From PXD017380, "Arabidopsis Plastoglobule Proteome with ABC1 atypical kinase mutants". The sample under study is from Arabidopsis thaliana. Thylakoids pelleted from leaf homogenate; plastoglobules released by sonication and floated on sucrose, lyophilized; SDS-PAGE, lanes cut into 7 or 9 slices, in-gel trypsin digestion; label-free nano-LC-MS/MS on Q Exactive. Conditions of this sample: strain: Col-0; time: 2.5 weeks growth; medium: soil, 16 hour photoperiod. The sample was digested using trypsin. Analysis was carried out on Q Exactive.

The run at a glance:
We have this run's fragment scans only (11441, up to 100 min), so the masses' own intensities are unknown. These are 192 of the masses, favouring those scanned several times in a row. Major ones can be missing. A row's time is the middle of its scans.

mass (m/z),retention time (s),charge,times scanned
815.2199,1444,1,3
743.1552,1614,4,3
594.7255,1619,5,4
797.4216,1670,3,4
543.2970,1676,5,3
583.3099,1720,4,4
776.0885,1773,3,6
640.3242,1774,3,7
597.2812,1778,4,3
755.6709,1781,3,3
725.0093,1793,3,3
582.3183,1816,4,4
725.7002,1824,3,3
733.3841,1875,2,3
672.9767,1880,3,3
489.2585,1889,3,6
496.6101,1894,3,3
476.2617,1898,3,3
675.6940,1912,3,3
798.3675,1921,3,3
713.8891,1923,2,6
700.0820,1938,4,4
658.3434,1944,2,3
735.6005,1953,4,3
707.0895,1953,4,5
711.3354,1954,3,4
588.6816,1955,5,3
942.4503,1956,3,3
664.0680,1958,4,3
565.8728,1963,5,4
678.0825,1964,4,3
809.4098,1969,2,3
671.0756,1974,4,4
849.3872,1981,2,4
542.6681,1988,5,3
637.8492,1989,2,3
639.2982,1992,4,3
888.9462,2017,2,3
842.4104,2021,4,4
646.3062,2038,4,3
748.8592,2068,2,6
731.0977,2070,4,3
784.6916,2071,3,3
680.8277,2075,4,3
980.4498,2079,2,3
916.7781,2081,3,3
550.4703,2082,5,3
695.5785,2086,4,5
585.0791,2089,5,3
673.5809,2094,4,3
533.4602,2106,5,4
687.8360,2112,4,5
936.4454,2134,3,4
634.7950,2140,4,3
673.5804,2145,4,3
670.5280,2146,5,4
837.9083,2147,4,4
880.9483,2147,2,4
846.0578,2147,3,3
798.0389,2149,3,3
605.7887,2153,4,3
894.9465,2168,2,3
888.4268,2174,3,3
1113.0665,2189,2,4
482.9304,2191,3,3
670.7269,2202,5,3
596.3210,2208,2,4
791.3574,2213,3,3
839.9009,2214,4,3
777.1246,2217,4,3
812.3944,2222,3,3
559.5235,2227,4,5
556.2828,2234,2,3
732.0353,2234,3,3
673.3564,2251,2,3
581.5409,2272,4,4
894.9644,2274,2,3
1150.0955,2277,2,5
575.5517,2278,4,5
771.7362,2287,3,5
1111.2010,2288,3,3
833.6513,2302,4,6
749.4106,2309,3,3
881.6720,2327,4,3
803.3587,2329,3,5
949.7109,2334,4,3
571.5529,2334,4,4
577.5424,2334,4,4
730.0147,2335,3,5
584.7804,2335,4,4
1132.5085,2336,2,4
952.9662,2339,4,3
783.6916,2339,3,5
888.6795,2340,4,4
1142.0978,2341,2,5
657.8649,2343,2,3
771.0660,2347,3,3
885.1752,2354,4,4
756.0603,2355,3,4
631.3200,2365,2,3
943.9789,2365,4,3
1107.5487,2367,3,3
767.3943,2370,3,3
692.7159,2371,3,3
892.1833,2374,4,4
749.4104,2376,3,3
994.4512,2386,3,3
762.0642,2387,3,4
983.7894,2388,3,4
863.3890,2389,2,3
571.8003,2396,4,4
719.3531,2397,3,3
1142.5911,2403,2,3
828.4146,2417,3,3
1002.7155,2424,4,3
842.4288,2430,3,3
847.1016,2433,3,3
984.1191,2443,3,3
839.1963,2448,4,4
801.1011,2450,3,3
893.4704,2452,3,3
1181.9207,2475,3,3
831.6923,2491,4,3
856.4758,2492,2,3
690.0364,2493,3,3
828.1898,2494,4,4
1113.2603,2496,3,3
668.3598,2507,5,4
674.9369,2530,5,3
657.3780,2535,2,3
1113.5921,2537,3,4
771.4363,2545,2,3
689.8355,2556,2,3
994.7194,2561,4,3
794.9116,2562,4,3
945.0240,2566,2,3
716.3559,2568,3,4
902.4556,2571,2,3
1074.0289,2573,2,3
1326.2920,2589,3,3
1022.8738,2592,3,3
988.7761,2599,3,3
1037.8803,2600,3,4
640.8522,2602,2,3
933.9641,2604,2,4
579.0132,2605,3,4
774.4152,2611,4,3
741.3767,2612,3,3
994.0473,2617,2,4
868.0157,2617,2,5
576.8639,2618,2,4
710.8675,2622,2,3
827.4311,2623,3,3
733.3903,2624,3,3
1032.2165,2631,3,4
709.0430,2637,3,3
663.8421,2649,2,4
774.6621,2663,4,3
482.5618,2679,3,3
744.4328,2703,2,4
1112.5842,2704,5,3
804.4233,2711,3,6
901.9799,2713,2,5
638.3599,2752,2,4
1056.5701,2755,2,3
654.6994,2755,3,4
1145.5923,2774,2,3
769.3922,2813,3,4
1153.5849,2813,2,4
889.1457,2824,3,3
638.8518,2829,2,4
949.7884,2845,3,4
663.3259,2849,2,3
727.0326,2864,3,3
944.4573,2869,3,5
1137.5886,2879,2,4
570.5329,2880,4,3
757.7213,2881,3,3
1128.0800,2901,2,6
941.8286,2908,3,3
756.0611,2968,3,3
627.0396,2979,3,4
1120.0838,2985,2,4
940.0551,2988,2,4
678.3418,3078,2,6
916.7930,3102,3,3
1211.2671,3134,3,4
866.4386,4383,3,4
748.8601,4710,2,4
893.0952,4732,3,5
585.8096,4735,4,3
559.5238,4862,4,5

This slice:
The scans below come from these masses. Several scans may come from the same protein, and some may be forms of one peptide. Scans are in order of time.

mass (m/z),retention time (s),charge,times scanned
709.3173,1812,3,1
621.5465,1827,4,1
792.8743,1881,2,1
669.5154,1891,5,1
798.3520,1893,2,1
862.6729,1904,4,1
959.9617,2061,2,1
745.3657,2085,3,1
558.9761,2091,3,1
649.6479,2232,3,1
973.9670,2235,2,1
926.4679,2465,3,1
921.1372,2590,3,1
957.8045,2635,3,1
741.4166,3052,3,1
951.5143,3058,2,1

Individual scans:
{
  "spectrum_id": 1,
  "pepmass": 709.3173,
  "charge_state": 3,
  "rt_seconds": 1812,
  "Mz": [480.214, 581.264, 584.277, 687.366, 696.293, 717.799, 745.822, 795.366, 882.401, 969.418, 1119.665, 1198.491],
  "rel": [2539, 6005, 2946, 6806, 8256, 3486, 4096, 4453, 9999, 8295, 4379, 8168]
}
Peptide call: SGVSNGVAQQNDSSVDTDSMK (confidence 0.90)
Fragment matches:
mz,ion
480.214,y4
581.264,y5 +T
696.293,y6 +D
795.366,y7 +V
882.401,y8 +S
969.418,y9 +S
1198.491,y11 +ND
584.277,b7-NH3

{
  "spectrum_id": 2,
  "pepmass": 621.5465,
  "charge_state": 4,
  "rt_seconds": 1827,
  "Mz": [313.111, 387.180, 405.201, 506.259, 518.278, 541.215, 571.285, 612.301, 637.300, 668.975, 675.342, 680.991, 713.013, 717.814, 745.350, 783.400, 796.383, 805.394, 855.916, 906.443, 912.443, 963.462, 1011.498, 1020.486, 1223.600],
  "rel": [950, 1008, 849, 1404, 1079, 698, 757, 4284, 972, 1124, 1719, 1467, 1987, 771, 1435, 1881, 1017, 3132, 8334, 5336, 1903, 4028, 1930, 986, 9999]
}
Peptide call: NTDLNNTTEEKPDVEHQIEEK (confidence 0.99)
Fragment matches:
mz,ion
405.201,y3 +EEK
518.278,y4 +I
783.400,y6 +HQ
912.443,y7 +E
1011.498,y8 +V
506.259,y8²⁺
1223.600,y10 +PD
612.301,y10²⁺
805.394,y13²⁺ +EEK
855.916,y14²⁺ +T
906.443,y15²⁺ +T
963.462,y16²⁺ +N
1020.486,y17²⁺ +N
796.383,y13-H2O²⁺
313.111,b3-H2O

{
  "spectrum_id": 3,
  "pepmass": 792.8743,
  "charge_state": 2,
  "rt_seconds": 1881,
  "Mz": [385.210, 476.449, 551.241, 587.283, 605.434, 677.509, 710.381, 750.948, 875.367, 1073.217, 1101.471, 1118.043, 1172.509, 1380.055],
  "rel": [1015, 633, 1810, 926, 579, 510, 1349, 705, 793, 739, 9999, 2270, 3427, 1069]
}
Peptide call: VDVVAPEQC[+57.0215]PEEGR (confidence 0.90)
Fragment matches:
mz,ion
587.283,y5
875.367,y7 +QC[+57.0215]
1101.471,y9 +PE
551.241,y9²⁺
1172.509,y10 +A
710.381,b7
385.210,DVVA internal

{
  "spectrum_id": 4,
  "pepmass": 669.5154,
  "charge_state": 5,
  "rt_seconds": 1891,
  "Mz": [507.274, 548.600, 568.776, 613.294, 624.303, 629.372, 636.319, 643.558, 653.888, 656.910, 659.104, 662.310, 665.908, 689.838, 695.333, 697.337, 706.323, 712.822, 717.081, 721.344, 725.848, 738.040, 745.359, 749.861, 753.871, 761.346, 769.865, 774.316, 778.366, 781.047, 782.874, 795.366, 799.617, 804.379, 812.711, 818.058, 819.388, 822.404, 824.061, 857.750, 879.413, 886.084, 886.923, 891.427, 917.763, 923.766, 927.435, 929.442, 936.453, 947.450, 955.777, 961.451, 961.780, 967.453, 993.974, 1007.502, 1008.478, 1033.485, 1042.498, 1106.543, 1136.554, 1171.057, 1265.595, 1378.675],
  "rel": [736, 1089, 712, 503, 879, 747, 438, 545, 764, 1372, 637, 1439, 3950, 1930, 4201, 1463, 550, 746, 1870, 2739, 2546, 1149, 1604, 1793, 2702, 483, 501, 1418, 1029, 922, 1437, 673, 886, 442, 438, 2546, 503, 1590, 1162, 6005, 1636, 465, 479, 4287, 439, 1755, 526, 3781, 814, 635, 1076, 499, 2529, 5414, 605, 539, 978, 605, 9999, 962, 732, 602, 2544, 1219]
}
Compared with scan 2, the neutral mass is about 860.38 Da heavier. Moved by the same mass, divided by the ion's charge: scan 2's y3 to 1265.595 (y11 here), y4 to 1378.675 (y12 here), y8²⁺ to 936.453 (y16²⁺ here), y10²⁺ to 1042.498 (y18²⁺ here).
Peptide call: NTDLNNTTEEKPDVEHQIEEKENESSSVK (confidence 0.99)
Fragment matches:
mz,ion
507.274,y5
636.319,y6 +E
879.413,y8 +EN
1007.502,y9 +K
1136.554,y10 +E
568.776,y10²⁺
1265.595,y11 +E
1378.675,y12 +I
689.838,y12²⁺
753.871,y13²⁺ +Q
822.404,y14²⁺ +H
548.600,y14³⁺
886.923,y15²⁺ +E
936.453,y16²⁺ +V
993.974,y17²⁺ +D
1042.498,y18²⁺ +P
695.333,y18³⁺
1106.543,y19²⁺ +K
738.040,y19³⁺
1171.057,y20²⁺ +E
781.047,y20³⁺
824.061,y21³⁺ +E
857.750,y22³⁺ +T
891.427,y23³⁺ +T
929.442,y24³⁺ +N
967.453,y25³⁺ +N
624.303,y11-H2O²⁺
745.359,y13-NH3²⁺
927.435,y16-H2O²⁺
1033.485,y18-H2O²⁺
665.908,parent-H2O⁵⁺
706.323,PDVEHQ internal

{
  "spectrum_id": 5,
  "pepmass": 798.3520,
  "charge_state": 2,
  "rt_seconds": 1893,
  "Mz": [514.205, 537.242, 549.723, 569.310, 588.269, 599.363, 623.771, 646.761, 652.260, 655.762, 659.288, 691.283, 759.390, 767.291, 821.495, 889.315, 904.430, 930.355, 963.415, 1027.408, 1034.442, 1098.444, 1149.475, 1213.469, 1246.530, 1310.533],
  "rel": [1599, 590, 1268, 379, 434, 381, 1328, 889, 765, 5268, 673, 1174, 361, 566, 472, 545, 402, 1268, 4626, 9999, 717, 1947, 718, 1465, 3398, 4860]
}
Peptide call: ITAPDAPYDDDQM[+15.9949]K (confidence 0.99)
Fragment matches:
mz,ion
537.242,y4
652.260,y5 +D
767.291,y6 +D
930.355,y7 +Y
1027.408,y8 +P
514.205,y8²⁺
1098.444,y9 +A
549.723,y9²⁺
1213.469,y10 +D
1310.533,y11 +P
655.762,y11²⁺
691.283,y12²⁺ +A
1034.442,y9-CH4SO
1149.475,y10-CH4SO
1246.530,y11-CH4SO
623.771,y11-CH4SO²⁺
646.761,y11-H2O²⁺
659.288,y12-CH4SO²⁺

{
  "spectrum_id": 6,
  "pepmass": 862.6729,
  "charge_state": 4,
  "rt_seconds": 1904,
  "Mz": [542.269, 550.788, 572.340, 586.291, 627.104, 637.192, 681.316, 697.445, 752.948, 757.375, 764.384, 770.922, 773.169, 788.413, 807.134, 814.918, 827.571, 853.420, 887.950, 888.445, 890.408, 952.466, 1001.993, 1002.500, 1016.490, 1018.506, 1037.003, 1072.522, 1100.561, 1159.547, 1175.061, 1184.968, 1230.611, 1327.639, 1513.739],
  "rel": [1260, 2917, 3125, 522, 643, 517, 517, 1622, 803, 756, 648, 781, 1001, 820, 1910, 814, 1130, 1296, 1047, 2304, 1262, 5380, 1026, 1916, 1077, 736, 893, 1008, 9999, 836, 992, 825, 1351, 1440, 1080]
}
Peptide call: KESSTEEVKPSASIATEEVSEEPNTSEPQVTK (confidence 0.90)
Fragment matches:
mz,ion
572.340,y5
788.413,y7 +SE
1100.561,y10 +PNT
550.788,y10²⁺
853.420,y24³⁺
890.408,b8
1018.506,b9 +K
887.950,b17²⁺
952.466,b18²⁺ +E
1001.993,b19²⁺ +V
542.269,y10-NH3²⁺
764.384,b15-NH3²⁺
1037.003,b20-NH3²⁺
1002.500,b19²⁺ M+1

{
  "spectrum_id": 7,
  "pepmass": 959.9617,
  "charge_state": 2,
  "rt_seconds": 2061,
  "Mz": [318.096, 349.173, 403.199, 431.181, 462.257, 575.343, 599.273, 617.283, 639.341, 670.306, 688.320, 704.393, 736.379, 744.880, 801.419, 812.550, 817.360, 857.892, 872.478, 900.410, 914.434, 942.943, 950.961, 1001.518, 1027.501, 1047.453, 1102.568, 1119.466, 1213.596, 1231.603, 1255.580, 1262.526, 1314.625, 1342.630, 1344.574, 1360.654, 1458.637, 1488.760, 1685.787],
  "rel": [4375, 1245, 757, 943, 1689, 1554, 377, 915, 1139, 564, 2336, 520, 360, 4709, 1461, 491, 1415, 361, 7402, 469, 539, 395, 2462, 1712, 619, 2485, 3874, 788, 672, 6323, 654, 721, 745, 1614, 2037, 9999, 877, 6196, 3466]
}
Peptide call: DSDIKEETEPAELLDSK (confidence 0.99)
Fragment matches:
mz,ion
349.173,y3 +DSK
462.257,y4 +L
575.343,y5 +L
704.393,y6 +E
872.478,y8 +PA
1001.518,y9 +E
1102.568,y10 +T
1231.603,y11 +E
1360.654,y12 +E
1488.760,y13 +K
744.880,y13²⁺
801.419,y14²⁺ +I
318.096,b3 +DSD
431.181,b4 +I
688.320,b6 +KE
817.360,b7 +E
1047.453,b9 +TE
1344.574,b12 +PAE
1685.787,b15 +LLD
1213.596,y11-H2O
1342.630,y12-H2O
670.306,b6-H2O
900.410,b8-H2O
599.273,b11-H2O²⁺
950.961,parent-H2O²⁺
639.341,PAELLD internal

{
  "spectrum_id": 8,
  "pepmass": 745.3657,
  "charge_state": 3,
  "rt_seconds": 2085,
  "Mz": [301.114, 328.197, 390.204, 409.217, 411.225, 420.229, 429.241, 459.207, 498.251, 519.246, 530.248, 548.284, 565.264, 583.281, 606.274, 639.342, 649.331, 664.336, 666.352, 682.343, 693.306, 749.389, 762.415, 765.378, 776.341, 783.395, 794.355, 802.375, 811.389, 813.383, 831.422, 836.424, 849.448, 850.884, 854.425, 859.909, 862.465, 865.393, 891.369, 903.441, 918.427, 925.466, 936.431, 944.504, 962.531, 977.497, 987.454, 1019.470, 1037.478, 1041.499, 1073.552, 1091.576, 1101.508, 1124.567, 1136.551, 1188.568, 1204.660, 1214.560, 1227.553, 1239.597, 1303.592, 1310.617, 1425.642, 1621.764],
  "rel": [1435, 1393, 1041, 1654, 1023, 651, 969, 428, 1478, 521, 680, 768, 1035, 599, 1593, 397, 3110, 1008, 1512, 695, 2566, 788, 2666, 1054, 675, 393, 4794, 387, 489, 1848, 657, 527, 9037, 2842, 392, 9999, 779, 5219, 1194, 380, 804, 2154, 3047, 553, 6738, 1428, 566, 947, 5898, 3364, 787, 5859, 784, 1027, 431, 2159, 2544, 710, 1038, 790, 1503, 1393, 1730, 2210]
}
Peptide call: DVLTSPPVDSSVTAATSSENEK (confidence 0.99)
Fragment matches:
mz,ion
390.204,y3 +NEK
519.246,y4 +E
606.274,y5 +S
693.306,y6 +S
794.355,y7 +T
865.393,y8 +A
936.431,y9 +A
1037.478,y10 +T
1136.551,y11 +V
1310.617,y13 +SS
1425.642,y14 +D
1621.764,y16 +PV
811.389,y16²⁺
859.909,y17²⁺ +P
903.441,y18²⁺ +S
429.241,b4
776.341,y7-H2O
918.427,y9-H2O
1019.470,y10-H2O
802.375,y16-H2O²⁺
411.225,b4-H2O
498.251,b5-H2O

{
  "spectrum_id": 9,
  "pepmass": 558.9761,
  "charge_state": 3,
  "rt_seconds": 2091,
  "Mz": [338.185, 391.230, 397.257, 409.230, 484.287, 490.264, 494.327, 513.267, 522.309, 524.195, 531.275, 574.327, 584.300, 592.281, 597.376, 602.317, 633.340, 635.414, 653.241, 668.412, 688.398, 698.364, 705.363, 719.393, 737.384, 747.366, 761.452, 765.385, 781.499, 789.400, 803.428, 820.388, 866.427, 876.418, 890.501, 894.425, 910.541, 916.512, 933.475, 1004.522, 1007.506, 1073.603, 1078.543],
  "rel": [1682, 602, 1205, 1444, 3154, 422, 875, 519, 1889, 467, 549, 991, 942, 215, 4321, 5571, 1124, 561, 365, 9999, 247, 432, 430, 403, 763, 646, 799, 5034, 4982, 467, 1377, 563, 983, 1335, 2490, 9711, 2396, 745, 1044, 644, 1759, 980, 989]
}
Peptide call: KLSDSAYEIALSHIK (confidence 0.99)
Fragment matches:
mz,ion
397.257,y3 +HIK
484.287,y4 +S
597.376,y5 +L
668.412,y6 +A
781.499,y7 +I
910.541,y8 +E
1073.603,y9 +Y
531.275,b5
602.317,b6 +A
765.385,b7 +Y
894.425,b8 +E
1007.506,b9 +I
1078.543,b10 +A
513.267,b5-H2O
584.300,b6-H2O
747.366,b7-H2O
876.418,b8-H2O
737.384,a7
866.427,a8
338.185,LSH internal

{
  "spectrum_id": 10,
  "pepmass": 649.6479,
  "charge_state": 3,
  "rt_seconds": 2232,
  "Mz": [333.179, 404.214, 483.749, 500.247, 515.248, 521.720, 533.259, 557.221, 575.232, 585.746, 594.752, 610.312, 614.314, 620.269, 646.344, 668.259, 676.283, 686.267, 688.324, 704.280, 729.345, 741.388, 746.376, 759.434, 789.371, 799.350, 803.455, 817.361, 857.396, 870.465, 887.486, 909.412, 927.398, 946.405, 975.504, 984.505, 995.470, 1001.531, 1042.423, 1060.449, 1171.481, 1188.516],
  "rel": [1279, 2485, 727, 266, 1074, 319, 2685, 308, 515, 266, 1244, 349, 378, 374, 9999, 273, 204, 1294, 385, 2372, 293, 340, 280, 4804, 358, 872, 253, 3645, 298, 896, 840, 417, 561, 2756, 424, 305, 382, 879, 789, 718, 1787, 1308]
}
Peptide call: [+42.0106]-SDSDKELENQIIEAGEK (confidence 0.98)
Fragment matches:
mz,ion
333.179,y3 +GEK
404.214,y4 +A
533.259,y5 +E
646.344,y6 +I
759.434,y7 +I
887.486,y8 +Q
1001.531,y9 +N
575.232,b5
704.280,b6 +E
817.361,b7 +L
946.405,b8 +E
1060.449,b9 +N
1188.516,b10 +Q
594.752,b10²⁺
515.248,y5-H2O
870.465,y8-NH3
984.505,y9-NH3
557.221,b5-H2O
686.267,b6-H2O
799.350,b7-H2O
521.720,b9-H2O²⁺
1171.481,b10-NH3
585.746,b10-H2O²⁺
676.283,a6
789.371,a7

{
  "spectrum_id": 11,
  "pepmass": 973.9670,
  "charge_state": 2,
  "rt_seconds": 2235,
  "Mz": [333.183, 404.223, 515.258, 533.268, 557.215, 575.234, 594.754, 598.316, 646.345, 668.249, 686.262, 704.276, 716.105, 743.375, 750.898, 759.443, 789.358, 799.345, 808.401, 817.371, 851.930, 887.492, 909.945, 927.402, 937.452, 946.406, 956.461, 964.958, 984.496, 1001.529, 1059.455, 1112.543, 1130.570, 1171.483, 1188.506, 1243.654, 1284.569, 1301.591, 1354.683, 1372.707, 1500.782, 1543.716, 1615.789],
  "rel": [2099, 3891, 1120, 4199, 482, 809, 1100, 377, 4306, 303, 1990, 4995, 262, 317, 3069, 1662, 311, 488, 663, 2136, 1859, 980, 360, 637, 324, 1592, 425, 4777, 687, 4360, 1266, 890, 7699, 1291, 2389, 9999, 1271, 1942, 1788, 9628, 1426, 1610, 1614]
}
The same neutral mass as scan 10, at another charge and at about the same time. The peaks in common include that scan's b7, b8, b10, b10²⁺, y3, y6, y8 and y9.
Peptide call: [+42.0106]-SDSDKELENQIIEAGEK (confidence 0.99)
Fragment matches:
mz,ion
333.183,y3 +GEK
646.345,y6 +IEA
887.492,y8 +QI
1001.529,y9 +N
1130.570,y10 +E
1243.654,y11 +L
1372.707,y12 +E
1500.782,y13 +K
750.898,y13²⁺
1615.789,y14 +D
808.401,y14²⁺
851.930,y15²⁺ +S
575.234,b5
704.276,b6 +E
817.371,b7 +L
946.406,b8 +E
1188.506,b10 +NQ
594.754,b10²⁺
1301.591,b11 +I
1543.716,b13 +IE
984.496,y9-NH3
1112.543,y10-H2O
1354.683,y12-H2O
557.215,b5-H2O
686.262,b6-H2O
799.345,b7-H2O
1171.483,b10-NH3
1284.569,b11-NH3
964.958,parent-H2O²⁺

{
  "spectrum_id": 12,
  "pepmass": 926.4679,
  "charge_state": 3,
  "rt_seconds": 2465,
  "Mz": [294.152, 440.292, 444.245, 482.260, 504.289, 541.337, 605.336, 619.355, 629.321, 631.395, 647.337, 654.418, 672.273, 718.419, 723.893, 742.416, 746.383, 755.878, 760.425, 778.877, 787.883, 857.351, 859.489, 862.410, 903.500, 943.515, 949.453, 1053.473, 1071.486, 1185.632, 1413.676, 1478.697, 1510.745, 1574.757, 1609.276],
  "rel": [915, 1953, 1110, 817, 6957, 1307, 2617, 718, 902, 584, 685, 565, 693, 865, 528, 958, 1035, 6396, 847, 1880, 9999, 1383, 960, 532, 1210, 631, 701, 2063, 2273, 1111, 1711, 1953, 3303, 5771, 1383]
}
Peptide call: LFVSLAEVEQSPPDSM[+15.9949]QNALTPLM[+15.9949]K (confidence 0.90)
Fragment matches:
mz,ion
294.152,y2 +M[+15.9949]K
504.289,y4 +PL
605.336,y5 +T
718.419,y6 +L
903.500,y8 +NA
1574.757,y14
787.883,y14²⁺
760.425,b7
859.489,b8 +V
440.292,y4-CH4SO
541.337,y5-CH4SO
654.418,y6-CH4SO
778.877,y14-H2O²⁺
742.416,b7-H2O
1185.632,b11-H2O
672.273,PPDSM[+15.9949]Q internal

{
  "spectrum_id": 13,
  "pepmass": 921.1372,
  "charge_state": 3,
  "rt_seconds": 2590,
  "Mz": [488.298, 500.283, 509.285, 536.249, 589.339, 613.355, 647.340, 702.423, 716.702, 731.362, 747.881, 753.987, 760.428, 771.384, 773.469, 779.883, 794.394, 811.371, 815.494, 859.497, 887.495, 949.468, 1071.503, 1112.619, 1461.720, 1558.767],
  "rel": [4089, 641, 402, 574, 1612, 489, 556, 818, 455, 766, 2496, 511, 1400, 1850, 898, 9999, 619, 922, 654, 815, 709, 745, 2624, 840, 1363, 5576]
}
Against scan 12, this peptide measures about 15.99 Da lighter. Shared peaks include that scan's b7 and b8. Shifted by that mass: that scan's y4 to 488.298, y5 to 589.339, y6 to 702.423, y8 to 887.495, y14 to 1558.767.
Peptide call: LFVSLAEVEQSPPDSM[+15.9949]QNALTPLMK (confidence 0.90)
Fragment matches:
mz,ion
488.298,y4
589.339,y5 +T
702.423,y6 +L
773.469,y7 +A
887.495,y8 +N
1461.720,y13
731.362,y13²⁺
1558.767,y14 +P
779.883,y14²⁺
760.428,b7
859.497,b8 +V
771.384,y14-NH3²⁺

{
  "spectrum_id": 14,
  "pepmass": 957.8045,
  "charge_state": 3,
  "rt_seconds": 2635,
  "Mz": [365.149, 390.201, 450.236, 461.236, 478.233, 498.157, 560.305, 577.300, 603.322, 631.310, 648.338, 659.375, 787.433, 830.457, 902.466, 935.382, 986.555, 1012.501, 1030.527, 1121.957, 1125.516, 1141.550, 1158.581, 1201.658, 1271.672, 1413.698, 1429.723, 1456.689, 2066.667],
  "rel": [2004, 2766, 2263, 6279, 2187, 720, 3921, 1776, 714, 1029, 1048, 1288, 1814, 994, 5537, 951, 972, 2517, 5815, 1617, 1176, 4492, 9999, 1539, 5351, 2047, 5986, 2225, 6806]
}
Peptide call: YSNIVASIC[+57.0215]EGTFSALQQDQVVANEK (confidence 0.99)
Fragment matches:
mz,ion
390.201,y3 +NEK
461.236,y4 +A
560.305,y5 +V
659.375,y6 +V
787.433,y7 +Q
902.466,y8 +D
1030.527,y9 +Q
1158.581,y10 +Q
1271.672,y11 +L
1429.723,y13 +SA
365.149,b3 +YSN
478.233,b4 +I
577.300,b5 +V
648.338,b6 +A
1012.501,y9-H2O
1141.550,y10-NH3
631.310,b6-NH3
830.457,b8-H2O
450.236,a4

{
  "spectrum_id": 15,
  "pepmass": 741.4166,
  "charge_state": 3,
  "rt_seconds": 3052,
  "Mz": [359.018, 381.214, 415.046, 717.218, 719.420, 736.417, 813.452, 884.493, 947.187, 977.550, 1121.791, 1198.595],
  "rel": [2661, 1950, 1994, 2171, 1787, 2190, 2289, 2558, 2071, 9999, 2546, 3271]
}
Peptide call: LGM[+15.9949]TPLLAAVYVGALQNIFSK (confidence 0.60)
Fragment matches:
mz,ion
381.214,y3 +FSK
977.550,y9
813.452,b8
884.493,b9 +A

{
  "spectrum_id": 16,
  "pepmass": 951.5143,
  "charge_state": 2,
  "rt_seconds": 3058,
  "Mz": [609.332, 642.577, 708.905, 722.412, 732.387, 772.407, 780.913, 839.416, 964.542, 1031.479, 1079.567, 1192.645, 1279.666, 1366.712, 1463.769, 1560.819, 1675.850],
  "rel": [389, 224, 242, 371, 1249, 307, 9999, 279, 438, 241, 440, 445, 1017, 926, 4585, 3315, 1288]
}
Peptide call: LIDPPSSLDELLSFLDK (confidence 0.99)
Fragment matches:
mz,ion
609.332,y5
722.412,y6 +L
964.542,y8 +EL
1079.567,y9 +D
1192.645,y10 +L
1366.712,y12 +SS
1463.769,y13 +P
732.387,y13²⁺
1560.819,y14 +P
780.913,y14²⁺
1675.850,y15 +D
772.407,y14-NH3²⁺

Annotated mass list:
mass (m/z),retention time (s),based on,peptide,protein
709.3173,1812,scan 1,SGVSNGVAQQNDSSVDTDSMK,PDS5C
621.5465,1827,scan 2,NTDLNNTTEEKPDVEHQIEEK,PDS5C
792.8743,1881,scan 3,VDVVAPEQC[+57.0215]PEEGR,APXT
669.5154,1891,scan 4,NTDLNNTTEEKPDVEHQIEEKENESSSVK,PDS5C
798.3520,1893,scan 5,ITAPDAPYDDDQM[+15.9949]K,PDS5C
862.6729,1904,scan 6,KESSTEEVKPSASIATEEVSEEPNTSEPQVTK,PDS5C
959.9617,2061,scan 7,DSDIKEETEPAELLDSK,PDS5C
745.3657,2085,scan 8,DVLTSPPVDSSVTAATSSENEK,PDS5C
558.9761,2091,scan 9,KLSDSAYEIALSHIK,FTSH2
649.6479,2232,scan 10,[+42.0106]-SDSDKELENQIIEAGEK,PDS5C
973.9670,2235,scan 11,[+42.0106]-SDSDKELENQIIEAGEK,PDS5C
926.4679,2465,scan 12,LFVSLAEVEQSPPDSM[+15.9949]QNALTPLM[+15.9949]K,PDS5C
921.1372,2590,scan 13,LFVSLAEVEQSPPDSM[+15.9949]QNALTPLMK,PDS5C
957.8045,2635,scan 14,YSNIVASIC[+57.0215]EGTFSALQQDQVVANEK,PDS5C
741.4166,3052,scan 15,LGM[+15.9949]TPLLAAVYVGALQNIFSK (uncertain),"AATP1 (or a close relative), if the peptide is right"
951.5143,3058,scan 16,LIDPPSSLDELLSFLDK,PDS5C

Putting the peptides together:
- Scans 1, 2, 4, 5, 6, 7, 8, 10, 11, 12, 13, 14 and 16: 11 peptides of Sister chromatid cohesion protein PDS5 homolog C (PDS5C, Q8GUP3). These scans cover residues 2-60, 89-102, 243-268, 303-323, 342-370, 377-415 and 458-489 of its 873 residues.